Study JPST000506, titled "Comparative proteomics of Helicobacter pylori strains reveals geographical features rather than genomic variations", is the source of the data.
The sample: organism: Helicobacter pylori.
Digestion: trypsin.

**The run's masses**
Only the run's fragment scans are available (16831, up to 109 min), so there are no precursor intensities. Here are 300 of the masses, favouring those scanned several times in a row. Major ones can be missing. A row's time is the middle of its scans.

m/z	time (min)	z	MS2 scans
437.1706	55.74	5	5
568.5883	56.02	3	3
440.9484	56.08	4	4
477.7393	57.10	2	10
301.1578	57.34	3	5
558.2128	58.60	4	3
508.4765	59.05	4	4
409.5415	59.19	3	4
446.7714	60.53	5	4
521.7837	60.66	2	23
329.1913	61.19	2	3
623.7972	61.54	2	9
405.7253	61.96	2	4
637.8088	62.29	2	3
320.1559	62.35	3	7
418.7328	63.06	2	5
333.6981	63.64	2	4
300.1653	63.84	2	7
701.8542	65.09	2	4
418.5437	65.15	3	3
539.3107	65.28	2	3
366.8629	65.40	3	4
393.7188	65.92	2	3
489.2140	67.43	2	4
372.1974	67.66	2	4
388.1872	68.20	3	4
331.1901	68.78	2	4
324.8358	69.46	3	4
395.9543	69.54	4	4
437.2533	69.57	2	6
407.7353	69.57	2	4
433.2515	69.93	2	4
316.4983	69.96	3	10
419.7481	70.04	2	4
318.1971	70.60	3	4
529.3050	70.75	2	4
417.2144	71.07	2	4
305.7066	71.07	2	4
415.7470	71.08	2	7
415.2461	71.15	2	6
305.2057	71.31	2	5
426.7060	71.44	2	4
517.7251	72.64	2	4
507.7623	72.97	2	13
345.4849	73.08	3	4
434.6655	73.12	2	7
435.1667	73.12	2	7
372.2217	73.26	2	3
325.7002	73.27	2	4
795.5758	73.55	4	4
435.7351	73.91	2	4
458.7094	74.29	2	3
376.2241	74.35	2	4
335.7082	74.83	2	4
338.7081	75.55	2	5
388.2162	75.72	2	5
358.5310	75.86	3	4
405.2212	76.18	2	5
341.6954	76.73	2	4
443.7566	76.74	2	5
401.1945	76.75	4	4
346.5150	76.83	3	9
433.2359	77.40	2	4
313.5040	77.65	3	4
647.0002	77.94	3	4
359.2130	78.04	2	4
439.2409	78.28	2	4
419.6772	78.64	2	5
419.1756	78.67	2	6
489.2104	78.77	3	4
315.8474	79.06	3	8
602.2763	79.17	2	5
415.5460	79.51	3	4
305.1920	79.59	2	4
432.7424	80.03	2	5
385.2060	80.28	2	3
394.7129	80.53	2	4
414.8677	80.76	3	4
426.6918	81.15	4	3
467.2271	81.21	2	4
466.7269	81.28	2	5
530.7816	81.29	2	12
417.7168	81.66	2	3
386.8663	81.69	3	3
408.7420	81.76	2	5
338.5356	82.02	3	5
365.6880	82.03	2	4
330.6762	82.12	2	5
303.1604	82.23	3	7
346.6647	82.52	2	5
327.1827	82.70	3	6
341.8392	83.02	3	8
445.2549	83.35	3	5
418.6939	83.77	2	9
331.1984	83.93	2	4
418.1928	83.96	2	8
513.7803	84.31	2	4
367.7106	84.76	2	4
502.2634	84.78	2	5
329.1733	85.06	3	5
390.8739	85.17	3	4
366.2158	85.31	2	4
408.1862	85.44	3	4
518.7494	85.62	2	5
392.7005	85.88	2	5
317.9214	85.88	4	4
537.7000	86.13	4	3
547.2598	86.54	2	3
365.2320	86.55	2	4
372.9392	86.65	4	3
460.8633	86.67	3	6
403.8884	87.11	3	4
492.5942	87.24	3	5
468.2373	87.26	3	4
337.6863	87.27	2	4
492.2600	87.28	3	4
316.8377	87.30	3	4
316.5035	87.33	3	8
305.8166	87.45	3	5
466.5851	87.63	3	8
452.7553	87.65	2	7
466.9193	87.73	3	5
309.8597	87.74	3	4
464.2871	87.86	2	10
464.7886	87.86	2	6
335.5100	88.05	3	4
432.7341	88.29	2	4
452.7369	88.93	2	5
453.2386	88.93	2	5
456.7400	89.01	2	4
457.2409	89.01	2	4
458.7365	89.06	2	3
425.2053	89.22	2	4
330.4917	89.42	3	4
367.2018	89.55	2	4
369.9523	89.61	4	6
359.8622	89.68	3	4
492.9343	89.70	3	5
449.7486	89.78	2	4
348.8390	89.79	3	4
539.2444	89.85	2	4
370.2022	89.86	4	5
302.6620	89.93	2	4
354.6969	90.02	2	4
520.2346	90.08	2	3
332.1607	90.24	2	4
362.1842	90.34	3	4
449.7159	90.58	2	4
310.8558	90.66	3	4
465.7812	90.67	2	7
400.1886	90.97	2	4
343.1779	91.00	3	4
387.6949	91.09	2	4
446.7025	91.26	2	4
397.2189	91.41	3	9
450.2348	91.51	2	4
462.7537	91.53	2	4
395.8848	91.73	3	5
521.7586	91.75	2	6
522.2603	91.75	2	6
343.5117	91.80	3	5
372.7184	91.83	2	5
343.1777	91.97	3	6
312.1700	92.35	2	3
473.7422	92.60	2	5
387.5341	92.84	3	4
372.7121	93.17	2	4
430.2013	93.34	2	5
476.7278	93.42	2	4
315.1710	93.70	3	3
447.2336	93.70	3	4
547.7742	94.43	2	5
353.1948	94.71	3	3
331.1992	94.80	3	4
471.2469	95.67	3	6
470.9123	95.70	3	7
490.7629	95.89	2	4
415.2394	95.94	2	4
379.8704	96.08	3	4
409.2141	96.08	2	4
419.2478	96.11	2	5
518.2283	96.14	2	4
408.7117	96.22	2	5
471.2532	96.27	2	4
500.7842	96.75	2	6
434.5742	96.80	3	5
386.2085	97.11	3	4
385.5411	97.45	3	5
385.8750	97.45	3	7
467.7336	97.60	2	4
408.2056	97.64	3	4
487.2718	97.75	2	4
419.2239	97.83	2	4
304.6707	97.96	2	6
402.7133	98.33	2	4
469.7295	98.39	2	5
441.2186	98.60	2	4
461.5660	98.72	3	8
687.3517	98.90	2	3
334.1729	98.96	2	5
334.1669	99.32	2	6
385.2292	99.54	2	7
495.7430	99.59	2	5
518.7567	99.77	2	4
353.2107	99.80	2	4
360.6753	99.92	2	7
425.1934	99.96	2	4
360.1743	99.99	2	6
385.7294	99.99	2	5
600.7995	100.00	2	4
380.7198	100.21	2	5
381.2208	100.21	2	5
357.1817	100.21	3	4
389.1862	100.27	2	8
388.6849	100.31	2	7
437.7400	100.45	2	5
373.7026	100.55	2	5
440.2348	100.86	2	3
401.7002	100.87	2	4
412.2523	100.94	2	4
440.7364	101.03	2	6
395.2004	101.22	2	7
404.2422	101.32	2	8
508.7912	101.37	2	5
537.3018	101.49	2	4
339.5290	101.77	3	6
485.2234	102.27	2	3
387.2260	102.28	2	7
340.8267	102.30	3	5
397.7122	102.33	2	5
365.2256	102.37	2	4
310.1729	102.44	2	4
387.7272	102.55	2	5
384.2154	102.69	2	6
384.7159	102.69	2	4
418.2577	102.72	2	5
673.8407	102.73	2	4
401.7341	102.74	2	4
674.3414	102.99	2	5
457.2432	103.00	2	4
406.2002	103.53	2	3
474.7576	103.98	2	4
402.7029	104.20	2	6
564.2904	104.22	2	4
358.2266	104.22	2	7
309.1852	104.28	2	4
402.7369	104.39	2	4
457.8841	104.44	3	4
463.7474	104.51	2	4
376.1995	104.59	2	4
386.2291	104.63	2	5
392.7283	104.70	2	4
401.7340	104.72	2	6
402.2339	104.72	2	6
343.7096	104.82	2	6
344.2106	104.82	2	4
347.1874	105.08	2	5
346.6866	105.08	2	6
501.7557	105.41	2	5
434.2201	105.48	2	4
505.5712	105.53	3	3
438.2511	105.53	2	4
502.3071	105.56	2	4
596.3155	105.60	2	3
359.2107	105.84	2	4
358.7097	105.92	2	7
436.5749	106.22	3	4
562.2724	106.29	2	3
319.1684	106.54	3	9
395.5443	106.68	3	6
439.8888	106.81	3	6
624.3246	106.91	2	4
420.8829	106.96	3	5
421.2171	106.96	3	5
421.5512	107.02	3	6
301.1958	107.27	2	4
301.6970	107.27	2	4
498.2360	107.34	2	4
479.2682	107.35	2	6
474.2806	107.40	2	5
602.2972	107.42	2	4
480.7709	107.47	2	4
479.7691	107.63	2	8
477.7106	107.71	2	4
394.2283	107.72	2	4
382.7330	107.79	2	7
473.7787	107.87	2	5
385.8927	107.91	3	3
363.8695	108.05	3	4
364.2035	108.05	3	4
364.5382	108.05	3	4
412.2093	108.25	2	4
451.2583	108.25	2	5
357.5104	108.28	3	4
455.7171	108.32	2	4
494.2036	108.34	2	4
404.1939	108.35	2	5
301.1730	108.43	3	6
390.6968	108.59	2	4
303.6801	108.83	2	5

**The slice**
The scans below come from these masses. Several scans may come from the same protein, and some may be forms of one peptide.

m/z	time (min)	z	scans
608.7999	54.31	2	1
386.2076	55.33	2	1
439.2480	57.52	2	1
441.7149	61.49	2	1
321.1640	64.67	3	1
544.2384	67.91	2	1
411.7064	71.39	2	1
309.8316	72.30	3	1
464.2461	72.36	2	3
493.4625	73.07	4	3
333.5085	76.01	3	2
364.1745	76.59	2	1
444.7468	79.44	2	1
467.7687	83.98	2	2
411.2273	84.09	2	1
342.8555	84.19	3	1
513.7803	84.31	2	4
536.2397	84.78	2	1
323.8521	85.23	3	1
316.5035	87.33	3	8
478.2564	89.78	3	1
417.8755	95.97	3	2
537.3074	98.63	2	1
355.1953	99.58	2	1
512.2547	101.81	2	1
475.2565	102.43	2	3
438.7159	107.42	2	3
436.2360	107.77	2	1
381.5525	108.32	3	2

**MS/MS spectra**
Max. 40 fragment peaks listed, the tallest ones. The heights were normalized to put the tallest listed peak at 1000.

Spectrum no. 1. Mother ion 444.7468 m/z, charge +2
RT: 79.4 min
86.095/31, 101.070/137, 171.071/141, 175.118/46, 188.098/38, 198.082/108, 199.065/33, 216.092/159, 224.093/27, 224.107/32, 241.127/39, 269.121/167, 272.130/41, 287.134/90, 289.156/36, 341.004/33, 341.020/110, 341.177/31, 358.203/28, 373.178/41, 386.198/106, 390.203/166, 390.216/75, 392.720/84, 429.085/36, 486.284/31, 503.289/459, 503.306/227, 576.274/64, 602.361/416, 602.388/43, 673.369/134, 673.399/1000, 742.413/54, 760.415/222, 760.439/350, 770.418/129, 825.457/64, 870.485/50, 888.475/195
What each peak is:
86.095 imm L/I
101.070 a(1)
175.118 y(1)
269.121 b(3)-H2O
272.130 y(2)-NH3
287.134 b(3)
373.178 y(3)-NH3
386.198 b(4)
390.216 y(3)
503.289 y(4)
602.361 y(5)
673.399 y(6)
742.413 y(7)-H2O
760.439 y(7)
Top candidate: (+57.02)-ASAVITNR (85%); alternatively another sequence or form (15%)

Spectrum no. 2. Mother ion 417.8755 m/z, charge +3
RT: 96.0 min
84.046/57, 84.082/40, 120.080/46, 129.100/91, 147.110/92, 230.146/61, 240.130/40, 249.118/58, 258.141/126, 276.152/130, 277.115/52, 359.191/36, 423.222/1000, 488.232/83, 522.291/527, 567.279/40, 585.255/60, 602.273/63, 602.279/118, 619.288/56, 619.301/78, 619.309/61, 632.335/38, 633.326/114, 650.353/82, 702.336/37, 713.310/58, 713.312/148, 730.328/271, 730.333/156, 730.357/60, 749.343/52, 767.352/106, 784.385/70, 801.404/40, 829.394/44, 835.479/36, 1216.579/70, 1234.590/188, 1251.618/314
What each peak is:
120.080 imm F
129.100 y(1)-H2O
147.110 y(1)
230.146 b(2)
258.141 y(2)-H2O
276.152 y(2)
277.115 internal FE
359.191 b(3)
423.222 y(3)
488.232 b(4)
522.291 y(4)
567.279 y(9)-NH3++
585.255 b(5)-NH3
602.279 b(5)
632.335 y(5)-H2O
633.326 y(5)-NH3
650.353 y(5)
702.336 a(6)
713.310 b(6)-NH3
730.333 b(6)
801.404 a(7)
829.394 b(7)
1251.618 precursor
Top candidate: TKEENQVFEK (99%)

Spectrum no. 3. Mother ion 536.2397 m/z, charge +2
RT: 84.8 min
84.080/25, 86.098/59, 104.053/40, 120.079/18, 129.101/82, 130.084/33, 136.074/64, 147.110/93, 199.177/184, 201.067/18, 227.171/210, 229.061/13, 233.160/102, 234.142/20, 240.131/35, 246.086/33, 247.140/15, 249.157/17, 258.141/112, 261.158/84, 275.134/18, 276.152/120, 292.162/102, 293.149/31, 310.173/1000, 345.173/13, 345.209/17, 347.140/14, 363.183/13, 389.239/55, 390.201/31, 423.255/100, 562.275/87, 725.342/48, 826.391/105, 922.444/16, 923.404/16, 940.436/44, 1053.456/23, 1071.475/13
What each peak is:
84.080 imm K-NH3
104.053 imm M
129.101 y(1)-H2O
130.084 y(1)-NH3
136.074 imm Y
147.110 y(1)
229.061 b(2)-NH3
234.142 y(2)
246.086 b(2)
345.173 y(3)-H2O
347.140 b(3)
363.183 y(3)
562.275 y(5)
725.342 y(6)
826.391 y(7)
922.444 y(8)-H2O
923.404 y(8)-NH3
940.436 y(8)
Top candidate: MNTYAQESK (99%)

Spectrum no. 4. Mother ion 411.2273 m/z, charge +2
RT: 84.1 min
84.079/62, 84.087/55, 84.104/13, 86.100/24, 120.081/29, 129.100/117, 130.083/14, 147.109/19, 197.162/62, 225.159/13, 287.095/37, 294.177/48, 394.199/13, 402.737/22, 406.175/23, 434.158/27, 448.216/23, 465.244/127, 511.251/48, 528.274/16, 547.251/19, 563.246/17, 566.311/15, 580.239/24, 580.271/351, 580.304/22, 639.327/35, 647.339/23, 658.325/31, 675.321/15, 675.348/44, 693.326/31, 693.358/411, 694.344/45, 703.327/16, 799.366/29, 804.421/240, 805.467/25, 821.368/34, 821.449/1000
What each peak is:
120.081 imm F
129.100 y(1)-H2O
225.159 b(2)-NH3
294.177 y(2)
448.216 y(4)-NH3
465.244 y(4)
511.251 b(5)-NH3
528.274 b(5)
563.246 y(5)-NH3
580.271 y(5)
658.325 b(6)-NH3
675.348 b(6)
693.358 y(6)
821.449 precursor
Top candidate: KIDGNFK (99%)

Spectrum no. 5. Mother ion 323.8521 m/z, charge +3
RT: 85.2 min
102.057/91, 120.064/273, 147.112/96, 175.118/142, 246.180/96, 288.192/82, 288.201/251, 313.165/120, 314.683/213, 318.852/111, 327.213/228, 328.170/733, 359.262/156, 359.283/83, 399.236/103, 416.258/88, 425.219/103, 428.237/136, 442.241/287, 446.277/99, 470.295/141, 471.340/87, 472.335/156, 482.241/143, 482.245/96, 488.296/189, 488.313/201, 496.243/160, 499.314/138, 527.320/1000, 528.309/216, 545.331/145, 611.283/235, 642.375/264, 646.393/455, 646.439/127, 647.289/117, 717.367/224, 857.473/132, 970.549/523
What each peak is:
147.112 y(1)
246.180 y(2)
328.170 b(2)
359.262 y(3)
425.219 b(3)
470.295 y(4)-H2O
482.245 b(4)
488.313 y(4)
527.320 y(5)-H2O
528.309 y(5)-NH3
545.331 y(5)
611.283 b(5)
642.375 y(6)
Top candidate: (+57.02)-RNPGELVK (75%); alternatively another sequence or form (25%)

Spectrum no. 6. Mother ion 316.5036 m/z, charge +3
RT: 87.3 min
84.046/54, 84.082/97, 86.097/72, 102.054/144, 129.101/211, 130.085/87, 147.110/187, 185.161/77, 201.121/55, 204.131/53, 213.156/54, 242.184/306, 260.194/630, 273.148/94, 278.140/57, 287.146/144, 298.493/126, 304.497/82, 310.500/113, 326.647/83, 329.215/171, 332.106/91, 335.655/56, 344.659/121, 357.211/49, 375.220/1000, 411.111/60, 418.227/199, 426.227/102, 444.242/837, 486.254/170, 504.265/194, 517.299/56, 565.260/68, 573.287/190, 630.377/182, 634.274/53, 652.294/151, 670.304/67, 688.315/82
What each peak is:
86.097 imm L/I
102.054 imm E
129.101 y(1)-H2O
130.085 y(1)-NH3
147.110 y(1)
201.121 internal LS
242.184 b(2)
260.194 y(2)
278.140 b(5)-H2O++
287.146 b(5)++
310.500 precursor-H2O+++
329.215 b(3)
332.106 internal SDE
335.655 b(6)-H2O++
344.659 b(6)++
357.211 y(3)-H2O
375.220 y(3)
426.227 b(4)-H2O
444.242 b(4)
486.254 y(4)-H2O
504.265 y(4)
573.287 b(5)
670.304 b(6)-H2O
688.315 b(6)
Top candidate: KLSDEDIK (99%)

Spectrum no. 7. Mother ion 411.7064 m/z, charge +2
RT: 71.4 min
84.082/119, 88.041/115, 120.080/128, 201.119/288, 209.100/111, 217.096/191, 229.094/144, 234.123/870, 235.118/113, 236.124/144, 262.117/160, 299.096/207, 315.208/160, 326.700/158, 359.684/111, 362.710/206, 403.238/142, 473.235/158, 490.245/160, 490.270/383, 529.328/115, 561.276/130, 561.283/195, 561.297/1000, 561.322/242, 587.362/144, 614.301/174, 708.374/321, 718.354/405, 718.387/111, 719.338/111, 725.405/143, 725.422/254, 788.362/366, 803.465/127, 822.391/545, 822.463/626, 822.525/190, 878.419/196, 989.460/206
What each peak is:
84.082 imm K-NH3
120.080 imm F
234.123 a(2)
262.117 b(2)
473.235 y(4)-NH3
490.270 y(4)
561.297 y(5)
708.374 y(6)
Top candidate: NFANQTK (80%); alternatively another sequence or form (20%)

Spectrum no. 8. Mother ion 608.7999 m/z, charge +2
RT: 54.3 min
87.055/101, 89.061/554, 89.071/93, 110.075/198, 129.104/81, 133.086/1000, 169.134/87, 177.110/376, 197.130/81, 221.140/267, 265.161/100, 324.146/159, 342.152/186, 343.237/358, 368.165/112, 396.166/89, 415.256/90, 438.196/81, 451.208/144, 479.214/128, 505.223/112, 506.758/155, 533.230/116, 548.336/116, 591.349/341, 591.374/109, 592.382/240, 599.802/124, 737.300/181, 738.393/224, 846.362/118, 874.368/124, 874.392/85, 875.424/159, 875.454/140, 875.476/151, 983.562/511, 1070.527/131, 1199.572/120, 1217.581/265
What each peak is:
87.055 imm N
129.104 y(1)-H2O
324.146 b(3)-H2O
342.152 b(3)
343.237 y(3)
396.166 internal HGSN
479.214 b(4)
506.758 y(9)++
599.802 precursor-H2O++
737.300 b(7)
738.393 y(7)
874.368 b(8)
875.454 y(8)
Top candidate: FGHHGSNHPVK (99%)

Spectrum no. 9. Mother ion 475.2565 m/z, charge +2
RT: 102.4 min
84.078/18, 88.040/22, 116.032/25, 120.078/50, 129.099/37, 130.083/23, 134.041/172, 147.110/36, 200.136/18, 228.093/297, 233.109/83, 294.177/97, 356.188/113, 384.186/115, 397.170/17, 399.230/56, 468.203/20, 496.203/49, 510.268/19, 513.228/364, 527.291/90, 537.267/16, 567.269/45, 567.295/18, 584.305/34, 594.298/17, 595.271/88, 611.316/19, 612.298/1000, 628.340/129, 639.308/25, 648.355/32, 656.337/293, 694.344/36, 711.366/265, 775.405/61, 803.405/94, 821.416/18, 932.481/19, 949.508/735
What each peak is:
120.078 imm F
294.177 y(2)
399.230 b(3)
510.268 b(4)-NH3
527.291 b(4)
628.340 a(5)
639.308 b(5)-NH3
656.337 b(5)
775.405 y(6)-H2O
803.405 b(6)
949.508 precursor
Top candidate: RLEQEFK (95%)

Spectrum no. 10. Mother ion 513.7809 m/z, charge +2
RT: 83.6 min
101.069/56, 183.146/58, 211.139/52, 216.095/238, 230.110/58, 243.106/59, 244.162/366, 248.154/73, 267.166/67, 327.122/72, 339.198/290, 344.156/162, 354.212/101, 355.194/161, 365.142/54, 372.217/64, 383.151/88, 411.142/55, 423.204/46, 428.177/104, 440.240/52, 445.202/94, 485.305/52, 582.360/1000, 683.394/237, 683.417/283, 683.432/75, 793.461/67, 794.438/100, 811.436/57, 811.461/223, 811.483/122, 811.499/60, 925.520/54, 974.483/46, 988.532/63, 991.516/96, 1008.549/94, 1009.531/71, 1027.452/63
What each peak is:
101.069 imm Q
216.095 b(2)
243.106 internal NQ
244.162 y(2)
327.122 b(3)-NH3
339.198 internal PIQ
344.156 b(3)
354.212 y(3)-H2O
355.194 y(3)-NH3
372.217 y(3)
428.177 b(4)-NH3
445.202 b(4)
485.305 y(4)
582.360 y(5)
683.417 y(6)
793.461 y(7)-H2O
794.438 y(7)-NH3
811.461 y(7)
925.520 y(8)
Top candidate: TNQTPIQPK (99%)

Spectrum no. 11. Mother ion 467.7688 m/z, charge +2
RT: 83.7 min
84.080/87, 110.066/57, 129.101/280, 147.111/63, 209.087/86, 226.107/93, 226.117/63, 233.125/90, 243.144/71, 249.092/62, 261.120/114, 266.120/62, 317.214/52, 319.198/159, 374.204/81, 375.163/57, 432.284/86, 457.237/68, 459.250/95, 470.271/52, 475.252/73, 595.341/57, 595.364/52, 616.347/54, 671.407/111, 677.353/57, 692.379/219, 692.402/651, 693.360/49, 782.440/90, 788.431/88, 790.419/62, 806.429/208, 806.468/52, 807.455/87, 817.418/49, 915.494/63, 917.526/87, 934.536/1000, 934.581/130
What each peak is:
84.080 imm K-NH3
129.101 y(1)-H2O
147.111 y(1)
226.117 b(2)-NH3
243.144 b(2)
319.198 y(3)
432.284 y(4)
459.250 precursor-NH3++
475.252 internal PYIT
595.341 y(5)
616.347 b(5)
692.402 y(6)
788.431 b(7)
806.429 y(7)
934.536 precursor
Top candidate: KNPYITAK (99%)

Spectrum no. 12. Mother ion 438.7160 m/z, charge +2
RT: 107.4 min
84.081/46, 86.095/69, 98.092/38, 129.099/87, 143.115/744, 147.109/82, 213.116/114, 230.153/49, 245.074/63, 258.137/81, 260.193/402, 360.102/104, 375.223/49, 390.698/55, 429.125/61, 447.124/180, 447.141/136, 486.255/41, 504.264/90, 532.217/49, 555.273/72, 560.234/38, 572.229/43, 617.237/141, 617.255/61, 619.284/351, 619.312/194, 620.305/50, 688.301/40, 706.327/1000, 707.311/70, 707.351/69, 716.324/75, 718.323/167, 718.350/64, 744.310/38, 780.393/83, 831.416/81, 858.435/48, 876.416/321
Relative to scan 6, the neutral mass is about 71.07 Da lighter. The peaks in common include scan 6's y(1), y(2), y(3) and y(4). Moved by the same mass: that scan's b(6) to 617.237 (b(5) here).
What each peak is:
84.081 imm K-NH3
86.095 imm L/I
143.115 a(1)
147.109 y(1)
230.153 a(2)
260.193 y(2)
360.102 internal DED
375.223 y(3)
486.255 y(4)-H2O
504.264 y(4)
617.237 b(5)
619.284 y(5)
688.301 y(6)-H2O
706.327 y(6)
Top candidate: (+57.02)-LSDEDIK (85%); alternatively another sequence or form (15%)

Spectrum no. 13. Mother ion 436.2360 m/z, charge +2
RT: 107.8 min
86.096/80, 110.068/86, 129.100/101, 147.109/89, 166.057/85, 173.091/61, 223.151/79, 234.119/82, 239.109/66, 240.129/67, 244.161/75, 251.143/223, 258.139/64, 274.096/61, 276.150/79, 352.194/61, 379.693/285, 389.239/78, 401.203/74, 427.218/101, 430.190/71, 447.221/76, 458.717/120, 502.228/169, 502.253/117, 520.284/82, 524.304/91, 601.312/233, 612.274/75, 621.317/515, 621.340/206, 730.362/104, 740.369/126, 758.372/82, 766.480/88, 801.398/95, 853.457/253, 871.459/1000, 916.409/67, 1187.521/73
What each peak is:
86.096 imm L/I
110.068 imm H
129.100 y(1)-H2O
147.109 y(1)
223.151 a(2)
251.143 b(2)
258.139 y(2)-H2O
276.150 y(2)
352.194 b(3)
379.693 y(6)++
389.239 y(3)
520.284 y(4)
621.317 y(5)
740.369 y(6)-H2O
758.372 y(6)
871.459 precursor
Top candidate: IHTMLEK (99%)

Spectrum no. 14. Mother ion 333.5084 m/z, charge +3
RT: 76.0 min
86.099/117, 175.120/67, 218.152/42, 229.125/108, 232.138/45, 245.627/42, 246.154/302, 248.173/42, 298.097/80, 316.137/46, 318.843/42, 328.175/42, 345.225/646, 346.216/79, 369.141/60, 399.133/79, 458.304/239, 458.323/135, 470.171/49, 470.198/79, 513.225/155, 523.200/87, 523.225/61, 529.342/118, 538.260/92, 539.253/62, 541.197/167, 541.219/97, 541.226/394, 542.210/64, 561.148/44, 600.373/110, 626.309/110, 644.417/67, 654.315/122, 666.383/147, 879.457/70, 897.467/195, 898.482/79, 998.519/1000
What each peak is:
86.099 imm L/I
175.120 y(1)
229.125 y(2)-NH3
246.154 y(2)
345.225 y(3)
458.304 y(4)
470.171 b(4)
523.200 b(5)-H2O
529.342 y(5)
541.219 b(5)
600.373 y(6)
626.309 a(6)
654.315 b(6)
897.467 y(8)
998.519 precursor
Top candidate: TC(+57.02)HAAIVAR (99%)

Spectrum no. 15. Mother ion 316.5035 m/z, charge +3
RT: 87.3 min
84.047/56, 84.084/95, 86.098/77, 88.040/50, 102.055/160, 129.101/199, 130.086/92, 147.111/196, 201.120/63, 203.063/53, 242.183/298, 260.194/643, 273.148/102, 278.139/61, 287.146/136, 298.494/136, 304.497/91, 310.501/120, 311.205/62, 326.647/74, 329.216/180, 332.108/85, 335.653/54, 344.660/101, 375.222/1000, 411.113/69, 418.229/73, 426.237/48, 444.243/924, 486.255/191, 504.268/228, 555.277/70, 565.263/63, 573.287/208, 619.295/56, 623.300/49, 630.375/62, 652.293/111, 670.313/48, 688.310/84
The same precursor as scan 6 and at about the same time. The peaks in common include scan 6's b(5), b(5)++, b(6), b(6)++, y(1), y(2), y(3) and y(4).
What each peak is:
86.098 imm L/I
88.040 imm D
102.055 imm E
129.101 y(1)-H2O
130.086 y(1)-NH3
147.111 y(1)
242.183 b(2)
260.194 y(2)
278.139 b(5)-H2O++
287.146 b(5)++
310.501 precursor-H2O+++
311.205 b(3)-H2O
329.216 b(3)
332.108 internal SDE
335.653 b(6)-H2O++
344.660 b(6)++
375.222 y(3)
426.237 b(4)-H2O
444.243 b(4)
486.255 y(4)-H2O
504.268 y(4)
555.277 b(5)-H2O
573.287 b(5)
619.295 y(5)
670.313 b(6)-H2O
688.310 b(6)
Top candidate: KLSDEDIK (99%)

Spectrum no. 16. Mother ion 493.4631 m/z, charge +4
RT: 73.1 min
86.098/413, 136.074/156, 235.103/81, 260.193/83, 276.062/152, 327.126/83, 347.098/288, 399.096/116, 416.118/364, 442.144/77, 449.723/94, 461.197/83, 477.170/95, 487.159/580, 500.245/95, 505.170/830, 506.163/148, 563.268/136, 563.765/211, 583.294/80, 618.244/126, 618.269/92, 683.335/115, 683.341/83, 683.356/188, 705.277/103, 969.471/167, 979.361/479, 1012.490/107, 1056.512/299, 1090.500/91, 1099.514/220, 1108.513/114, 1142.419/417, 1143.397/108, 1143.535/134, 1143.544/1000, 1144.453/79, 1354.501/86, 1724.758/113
What each peak is:
86.098 imm L/I
276.062 b(2)
347.098 b(3)
416.118 b(4)-H2O
477.170 a(5)
487.159 b(5)-H2O
500.245 y(4)-NH3
505.170 b(5)
618.244 b(6)
705.277 b(7)
Top candidate: C(+57.02)DASAISSANMM(+15.99)TPQNQK with an M+1 precursor (45%); alternatively C(+57.02)DASAISSANM(+15.99)MTPQNQK with an M+1 precursor (30%); alternatively another sequence or form (25%)

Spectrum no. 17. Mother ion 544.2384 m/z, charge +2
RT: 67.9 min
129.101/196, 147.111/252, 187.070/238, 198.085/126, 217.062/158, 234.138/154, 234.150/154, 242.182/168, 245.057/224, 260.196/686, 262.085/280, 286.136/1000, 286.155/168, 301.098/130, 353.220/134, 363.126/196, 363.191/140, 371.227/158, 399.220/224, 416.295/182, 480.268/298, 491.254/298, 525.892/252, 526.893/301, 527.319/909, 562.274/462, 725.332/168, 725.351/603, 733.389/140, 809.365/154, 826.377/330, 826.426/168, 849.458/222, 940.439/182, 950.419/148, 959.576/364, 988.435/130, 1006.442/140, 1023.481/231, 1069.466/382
Relative to scan 3, this peptide measures about 16.00 Da heavier. Shared peaks include that scan's y(1), y(3), y(5), y(6) and y(8). Shifted by that mass: that scan's b(2) to 262.085.
What each peak is:
129.101 y(1)-H2O
147.111 y(1)
245.057 b(2)-NH3
262.085 b(2)
363.126 b(3)
363.191 y(3)
491.254 y(4)
562.274 y(5)
725.351 y(6)
809.365 y(7)-NH3
940.439 y(8)
Top candidate: M(+15.99)NTYAQESK (99%)

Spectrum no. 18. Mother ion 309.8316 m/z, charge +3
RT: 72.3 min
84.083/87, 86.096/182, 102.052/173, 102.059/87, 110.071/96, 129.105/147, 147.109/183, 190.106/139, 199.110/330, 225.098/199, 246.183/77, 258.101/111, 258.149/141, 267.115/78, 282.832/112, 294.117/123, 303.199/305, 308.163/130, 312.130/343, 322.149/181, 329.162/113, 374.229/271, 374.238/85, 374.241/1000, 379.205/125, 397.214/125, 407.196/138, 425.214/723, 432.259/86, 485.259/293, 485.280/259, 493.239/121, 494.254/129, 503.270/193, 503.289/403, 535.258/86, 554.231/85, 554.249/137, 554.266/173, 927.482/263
What each peak is:
86.096 imm L/I
110.071 imm H
225.098 b(2)
246.183 y(2)
294.117 b(3)-H2O
303.199 y(3)
312.130 b(3)
374.238 y(4)
407.196 b(4)-H2O
425.214 b(4)
485.280 y(5)-H2O
503.289 y(5)
554.249 b(5)
927.482 precursor
Top candidate: HSSIEAGVK (99%)

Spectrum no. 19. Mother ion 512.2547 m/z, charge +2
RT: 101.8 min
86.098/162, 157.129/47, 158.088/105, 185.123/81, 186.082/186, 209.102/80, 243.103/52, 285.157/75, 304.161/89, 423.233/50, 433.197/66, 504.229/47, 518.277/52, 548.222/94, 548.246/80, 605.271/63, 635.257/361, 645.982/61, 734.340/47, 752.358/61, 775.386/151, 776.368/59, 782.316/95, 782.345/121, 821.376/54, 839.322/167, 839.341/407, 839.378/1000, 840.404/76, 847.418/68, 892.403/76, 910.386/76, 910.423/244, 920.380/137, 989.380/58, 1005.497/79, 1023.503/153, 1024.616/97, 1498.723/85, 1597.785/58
What each peak is:
86.098 imm L/I
518.277 y(4)
734.340 y(6)-H2O
752.358 y(6)
775.386 y(7)-CH4SO
821.376 y(7)-H2O
839.378 y(7)
892.403 y(8)-H2O
910.423 y(8)
1023.503 precursor
Top candidate: IASSM(+15.99)LEEK (95%)

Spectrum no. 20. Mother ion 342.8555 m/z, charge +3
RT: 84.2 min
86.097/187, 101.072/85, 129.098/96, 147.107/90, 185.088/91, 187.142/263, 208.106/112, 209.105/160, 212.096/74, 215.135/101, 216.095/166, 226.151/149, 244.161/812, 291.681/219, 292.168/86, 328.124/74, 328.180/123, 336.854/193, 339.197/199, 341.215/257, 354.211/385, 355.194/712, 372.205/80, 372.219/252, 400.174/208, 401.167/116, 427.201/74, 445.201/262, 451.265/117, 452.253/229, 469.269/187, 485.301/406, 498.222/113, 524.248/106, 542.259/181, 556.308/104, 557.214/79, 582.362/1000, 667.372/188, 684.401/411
Same neutral mass as scan 10, at another charge. Recurring here: that scan's b(2), b(4), y(2), y(3), y(4) and y(5).
What each peak is:
86.097 imm L/I
216.095 b(2)
226.151 y(2)-H2O
244.161 y(2)
291.681 y(5)++
336.854 precursor-H2O+++
339.197 internal PIQ
354.211 y(3)-H2O
355.194 y(3)-NH3
372.219 y(3)
427.201 b(4)-H2O
445.201 b(4)
485.301 y(4)
524.248 b(5)-H2O
542.259 b(5)
582.362 y(5)
Top candidate: TNQTPIQPK (99%)

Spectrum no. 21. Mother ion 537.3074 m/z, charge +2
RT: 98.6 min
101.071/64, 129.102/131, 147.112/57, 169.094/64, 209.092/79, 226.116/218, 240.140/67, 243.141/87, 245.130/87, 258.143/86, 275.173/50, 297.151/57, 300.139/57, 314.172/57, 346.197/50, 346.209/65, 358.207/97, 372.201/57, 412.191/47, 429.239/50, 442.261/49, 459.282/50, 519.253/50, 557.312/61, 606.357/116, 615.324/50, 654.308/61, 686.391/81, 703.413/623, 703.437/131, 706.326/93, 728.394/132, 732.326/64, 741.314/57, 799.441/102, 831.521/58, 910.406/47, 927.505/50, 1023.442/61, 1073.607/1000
What each peak is:
101.071 a(2)
129.102 y(1)-H2O
147.112 y(1)
226.116 b(5)-NH3++
258.143 y(2)-NH3
275.173 y(2)
346.209 y(3)
442.261 y(4)-NH3
557.312 internal PFLAQ
606.357 y(5)
615.324 b(6)
686.391 y(6)-NH3
703.413 y(6)
799.441 b(8)
831.521 y(7)
927.505 b(9)
1073.607 precursor
Top candidate: GANKPFLAQK (99%)

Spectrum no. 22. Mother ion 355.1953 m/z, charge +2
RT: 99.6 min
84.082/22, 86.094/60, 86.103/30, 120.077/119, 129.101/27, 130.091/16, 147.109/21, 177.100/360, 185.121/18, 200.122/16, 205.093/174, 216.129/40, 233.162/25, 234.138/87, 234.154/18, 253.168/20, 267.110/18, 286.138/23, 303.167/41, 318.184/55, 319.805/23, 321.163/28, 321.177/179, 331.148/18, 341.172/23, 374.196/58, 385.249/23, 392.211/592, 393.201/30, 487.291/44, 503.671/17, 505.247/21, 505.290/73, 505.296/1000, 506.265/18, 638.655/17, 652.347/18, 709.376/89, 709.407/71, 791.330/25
What each peak is:
84.082 imm K-NH3
86.094 imm L/I
129.101 y(1)-H2O
177.100 a(2)
303.167 y(3)-H2O
318.184 b(3)
321.177 y(3)
374.196 y(4)-H2O
392.211 y(4)
487.291 y(5)-H2O
505.296 y(5)
Top candidate: GFIASSK (90%)

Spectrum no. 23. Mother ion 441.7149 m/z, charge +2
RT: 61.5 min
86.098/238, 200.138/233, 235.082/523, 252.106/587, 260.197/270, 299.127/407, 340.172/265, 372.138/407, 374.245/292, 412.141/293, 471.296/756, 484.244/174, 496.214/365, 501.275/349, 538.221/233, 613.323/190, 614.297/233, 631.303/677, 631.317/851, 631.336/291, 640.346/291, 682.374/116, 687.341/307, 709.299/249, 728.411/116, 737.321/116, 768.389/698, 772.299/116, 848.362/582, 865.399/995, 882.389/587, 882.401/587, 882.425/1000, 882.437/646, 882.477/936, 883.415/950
What each peak is:
86.098 imm L/I
235.082 b(2)-NH3
252.106 b(2)
260.197 y(2)
372.138 internal C(+57.02)PN
374.245 y(3)
412.141 b(3)
471.296 y(4)
614.297 y(5)-NH3
631.317 y(5)
768.389 y(6)
882.425 precursor
Top candidate: NHC(+57.02)PNIK (99%)

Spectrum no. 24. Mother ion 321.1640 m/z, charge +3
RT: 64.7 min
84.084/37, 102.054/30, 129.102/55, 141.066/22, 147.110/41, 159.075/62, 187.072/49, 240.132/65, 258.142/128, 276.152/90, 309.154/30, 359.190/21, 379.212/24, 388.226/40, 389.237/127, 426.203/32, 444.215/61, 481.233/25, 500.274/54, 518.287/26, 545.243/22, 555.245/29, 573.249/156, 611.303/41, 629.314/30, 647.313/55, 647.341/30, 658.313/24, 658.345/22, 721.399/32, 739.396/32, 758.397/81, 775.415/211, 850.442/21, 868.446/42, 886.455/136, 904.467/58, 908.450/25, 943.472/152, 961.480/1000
What each peak is:
102.054 imm E
129.102 y(1)-H2O
147.110 y(1)
159.075 a(2)
187.072 b(2)
258.142 y(2)-H2O
276.152 y(2)
379.212 y(6)-H2O++
389.237 y(3)
426.203 b(4)-H2O
444.215 b(4)
500.274 y(4)-H2O
518.287 y(4)
555.245 b(5)-H2O
573.249 b(5)
629.314 y(5)-H2O
647.313 y(5)
758.397 y(6)-NH3
775.415 y(6)
886.455 y(7)-H2O
904.467 y(7)
961.480 precursor
Top candidate: GEKEELEK (99%)

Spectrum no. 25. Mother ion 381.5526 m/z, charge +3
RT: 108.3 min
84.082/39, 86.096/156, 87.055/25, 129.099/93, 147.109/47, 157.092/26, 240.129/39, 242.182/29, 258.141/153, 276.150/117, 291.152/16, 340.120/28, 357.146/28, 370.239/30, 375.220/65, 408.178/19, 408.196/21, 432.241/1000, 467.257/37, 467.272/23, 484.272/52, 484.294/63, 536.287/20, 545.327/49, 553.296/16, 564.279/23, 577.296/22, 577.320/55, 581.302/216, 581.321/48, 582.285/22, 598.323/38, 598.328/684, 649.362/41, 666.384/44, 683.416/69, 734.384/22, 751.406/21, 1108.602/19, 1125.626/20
What each peak is:
86.096 imm L/I
87.055 imm N
147.109 y(1)
242.182 b(2)
258.141 y(2)-H2O
276.150 y(2)
291.152 b(6)-NH3++
357.146 internal GANN
370.239 b(4)
375.220 y(3)
432.241 y(4)
467.257 b(5)-NH3
484.294 b(5)
545.327 y(5)
581.302 b(6)-NH3
598.328 b(6)
751.406 b(8)-NH3
Top candidate: KIGANNIGVEK (99%)

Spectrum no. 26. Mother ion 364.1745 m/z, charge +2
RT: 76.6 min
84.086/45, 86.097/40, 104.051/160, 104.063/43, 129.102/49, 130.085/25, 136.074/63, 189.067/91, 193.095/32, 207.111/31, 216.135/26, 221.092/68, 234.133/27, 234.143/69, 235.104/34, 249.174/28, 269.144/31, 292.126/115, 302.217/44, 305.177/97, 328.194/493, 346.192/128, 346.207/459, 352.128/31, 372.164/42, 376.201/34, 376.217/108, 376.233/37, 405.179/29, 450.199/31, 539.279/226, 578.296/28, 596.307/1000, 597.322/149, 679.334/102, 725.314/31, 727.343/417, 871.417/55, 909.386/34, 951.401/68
What each peak is:
104.051 imm M
129.102 y(1)-H2O
130.085 y(1)-NH3
136.074 imm Y
189.067 b(2)
193.095 internal GY-CO
207.111 internal YA-CO
216.135 y(2)-H2O
221.092 internal GY
234.143 y(2)
235.104 internal YA
292.126 internal GYA
305.177 y(3)
352.128 b(3)
376.217 y(4)
539.279 y(5)
578.296 y(6)-H2O
596.307 y(6)
727.343 precursor
Top candidate: MGYAASK (99%)

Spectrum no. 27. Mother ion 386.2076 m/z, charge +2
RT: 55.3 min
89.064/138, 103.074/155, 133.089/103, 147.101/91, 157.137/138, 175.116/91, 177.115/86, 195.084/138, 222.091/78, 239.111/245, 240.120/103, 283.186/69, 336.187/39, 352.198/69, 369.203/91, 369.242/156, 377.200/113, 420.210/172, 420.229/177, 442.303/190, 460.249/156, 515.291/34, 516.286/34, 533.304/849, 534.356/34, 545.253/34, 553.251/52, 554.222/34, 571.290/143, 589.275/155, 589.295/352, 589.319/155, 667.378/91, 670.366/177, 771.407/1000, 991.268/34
What each peak is:
175.116 y(1)
239.111 b(2)
352.198 b(3)
377.200 precursor-H2O++
515.291 y(5)-H2O
516.286 y(5)-NH3
533.304 y(5)
670.366 y(6)
771.407 precursor
Top candidate: THLSSAR (75%); alternatively another sequence or form (25%)

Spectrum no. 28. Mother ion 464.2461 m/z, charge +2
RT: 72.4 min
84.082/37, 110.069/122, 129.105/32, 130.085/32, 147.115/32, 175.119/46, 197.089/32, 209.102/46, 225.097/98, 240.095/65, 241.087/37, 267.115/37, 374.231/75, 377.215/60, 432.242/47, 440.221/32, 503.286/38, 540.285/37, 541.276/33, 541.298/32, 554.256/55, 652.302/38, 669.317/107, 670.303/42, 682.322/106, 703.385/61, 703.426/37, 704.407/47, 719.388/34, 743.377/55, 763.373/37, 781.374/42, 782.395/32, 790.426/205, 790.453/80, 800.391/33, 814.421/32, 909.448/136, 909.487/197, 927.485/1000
Same neutral mass as scan 18, at another charge and at about the same time. Recurring here: scan 18's b(2), b(5) and y(5).
What each peak is:
84.082 imm K-NH3
110.069 imm H
130.085 y(1)-NH3
147.115 y(1)
225.097 b(2)
503.286 y(5)
554.256 b(5)
682.322 b(7)
703.385 y(7)
763.373 b(8)-H2O
781.374 b(8)
790.426 y(8)
927.485 precursor
Top candidate: HSSIEAGVK (99%)

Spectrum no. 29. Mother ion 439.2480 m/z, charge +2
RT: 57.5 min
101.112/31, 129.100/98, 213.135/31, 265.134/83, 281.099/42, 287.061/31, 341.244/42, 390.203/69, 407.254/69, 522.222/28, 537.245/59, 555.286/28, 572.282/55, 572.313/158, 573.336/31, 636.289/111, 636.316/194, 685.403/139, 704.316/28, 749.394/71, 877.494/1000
What each peak is:
390.203 y(4)
537.245 y(5)
572.313 y(6)-CH4SO
636.316 y(6)
685.403 y(7)-CH4SO
749.394 y(7)
877.494 precursor
Top candidate: KIVM(+15.99)GSAR (99%)

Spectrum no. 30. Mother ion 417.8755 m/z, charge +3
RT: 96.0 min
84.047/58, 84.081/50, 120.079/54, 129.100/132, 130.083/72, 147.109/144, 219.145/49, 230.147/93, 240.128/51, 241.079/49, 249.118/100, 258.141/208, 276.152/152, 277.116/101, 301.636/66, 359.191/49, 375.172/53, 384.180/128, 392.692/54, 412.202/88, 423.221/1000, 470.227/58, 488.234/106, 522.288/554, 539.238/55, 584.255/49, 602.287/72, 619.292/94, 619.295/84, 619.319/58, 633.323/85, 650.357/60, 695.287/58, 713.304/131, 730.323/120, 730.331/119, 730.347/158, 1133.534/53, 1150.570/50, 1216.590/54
Same precursor as scan 2 and at about the same time. Shared peaks include that scan's b(4), b(5), b(6), y(1), y(2), y(3), y(4) and y(5).
What each peak is:
84.081 imm K-NH3
120.079 imm F
129.100 y(1)-H2O
130.083 y(1)-NH3
147.109 y(1)
230.147 b(2)
258.141 y(2)-H2O
276.152 y(2)
277.116 internal FE
301.636 b(5)++
359.191 b(3)
412.202 precursor-NH3+++
423.221 y(3)
470.227 b(4)-H2O
488.234 b(4)
522.288 y(4)
584.255 b(5)-H2O
602.287 b(5)
633.323 y(5)-NH3
650.357 y(5)
713.304 b(6)-NH3
730.331 b(6)
1133.534 y(9)-NH3
1150.570 y(9)
Top candidate: TKEENQVFEK (99%)

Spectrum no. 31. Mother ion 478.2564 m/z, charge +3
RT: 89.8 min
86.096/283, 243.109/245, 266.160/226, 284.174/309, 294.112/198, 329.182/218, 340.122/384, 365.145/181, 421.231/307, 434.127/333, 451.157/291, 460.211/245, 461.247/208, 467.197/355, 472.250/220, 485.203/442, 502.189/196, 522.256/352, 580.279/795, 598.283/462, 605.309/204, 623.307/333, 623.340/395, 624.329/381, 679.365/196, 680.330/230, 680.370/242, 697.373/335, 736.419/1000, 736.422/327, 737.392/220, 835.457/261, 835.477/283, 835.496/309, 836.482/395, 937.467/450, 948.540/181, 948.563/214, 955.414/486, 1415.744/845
What each peak is:
86.096 imm L/I
243.109 b(2)
266.160 y(2)-H2O
284.174 y(2)
340.122 b(3)-NH3
421.231 y(3)
467.197 b(4)-H2O
472.250 precursor-H2O+++
485.203 b(4)
580.279 b(5)-H2O
598.283 b(5)
605.309 y(5)-H2O
679.365 b(6)-H2O
680.330 b(6)-NH3
697.373 b(6)
736.419 y(6)
835.477 y(7)
948.563 y(8)
Top candidate: QNNQIVITTHHK (99%)

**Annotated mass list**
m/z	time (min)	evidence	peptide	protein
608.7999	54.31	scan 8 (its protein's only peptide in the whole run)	FGHHGSNHPVK	carA (rests on one peptide)
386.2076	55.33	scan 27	THLSSAR (uncertain)	Potassium channel protein (A0A1V3A3V3), if the peptide is right
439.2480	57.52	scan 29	KIVM(+15.99)GSAR	rplK
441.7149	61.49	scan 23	NHC(+57.02)PNIK	hemA
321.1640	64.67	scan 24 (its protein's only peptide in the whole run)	GEKEELEK	DUF5644 domain-containing protein (A0A7K1NYY0) (rests on one peptide)
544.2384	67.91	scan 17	M(+15.99)NTYAQESK	ureH
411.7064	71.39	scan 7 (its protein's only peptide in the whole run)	NFANQTK (uncertain)	ATPase AAA (A0A1A9H824), if the peptide is right (rests on one peptide)
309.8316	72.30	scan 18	HSSIEAGVK	Outer membrane protein (A0AB74KRL0)
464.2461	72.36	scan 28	HSSIEAGVK	Outer membrane protein (A0AB74KRL0)
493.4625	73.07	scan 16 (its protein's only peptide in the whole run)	C(+57.02)DASAISSANMM(+15.99)TPQNQK with an M+1 precursor (only a guess)	SabA N-terminal extracellular adhesion domain-containing protein (A0A2A6XFS6), if the peptide is right (rests on one peptide)
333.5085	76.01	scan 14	TC(+57.02)HAAIVAR	ppsA
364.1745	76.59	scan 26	MGYAASK	Aminotransferase (A0AAD1DEH0)
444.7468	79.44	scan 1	(+57.02)-ASAVITNR	ppsA
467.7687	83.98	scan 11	KNPYITAK	Outer membrane protein (A0AB74KRL0)
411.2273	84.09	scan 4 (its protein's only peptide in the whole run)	KIDGNFK	pyrF (rests on one peptide)
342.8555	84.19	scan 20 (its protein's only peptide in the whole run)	TNQTPIQPK	DUF874 family protein (A0A7G1HNC6) (rests on one peptide)
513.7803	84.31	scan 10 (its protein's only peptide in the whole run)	TNQTPIQPK	DUF874 family protein (A0A7G1HNC6) (rests on one peptide)
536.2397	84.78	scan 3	MNTYAQESK	ureH
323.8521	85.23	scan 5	(+57.02)-RNPGELVK (uncertain)	miaB, if the peptide is right
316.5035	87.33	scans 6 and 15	KLSDEDIK	Cytochrome c (A0AAW9KTH0) (or a close relative)
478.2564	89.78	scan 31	QNNQIVITTHHK	a variant or close relative of mutS2
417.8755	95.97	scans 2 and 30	TKEENQVFEK	a variant or close relative of ppsA
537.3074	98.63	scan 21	GANKPFLAQK	a variant or close relative of queH
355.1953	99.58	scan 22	GFIASSK	polA
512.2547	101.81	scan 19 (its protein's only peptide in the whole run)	IASSM(+15.99)LEEK	nusB (rests on one peptide)
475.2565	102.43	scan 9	RLEQEFK	polA
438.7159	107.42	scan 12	(+57.02)-LSDEDIK	Cytochrome c (A0AAW9KTH0) (or a close relative)
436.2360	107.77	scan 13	IHTMLEK	argS
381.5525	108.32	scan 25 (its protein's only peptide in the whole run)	KIGANNIGVEK	rplS (rests on one peptide)

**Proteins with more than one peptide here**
- Scans 1, 2, 14 and 30: 3 peptides of Phosphoenolpyruvate synthase (ppsA, P56070) or of its close relatives.
- Scans 6, 12 and 15: 2 peptides of Cytochrome c (RGC63_01290, A0AAW9KTH0). These scans cover residues 79-86 of its 96 residues. Each could also come from a close relative.
- Scans 9 and 22: 2 peptides of DNA polymerase I (polA, P56105). These scans cover residues 525-531 and 657-663 of its 891 residues.
- Scans 11, 18 and 28: 2 peptides of Outer membrane protein (EGM89_02955, A0AB74KRL0). These scans cover residues 201-209 and 215-222 of its 242 residues.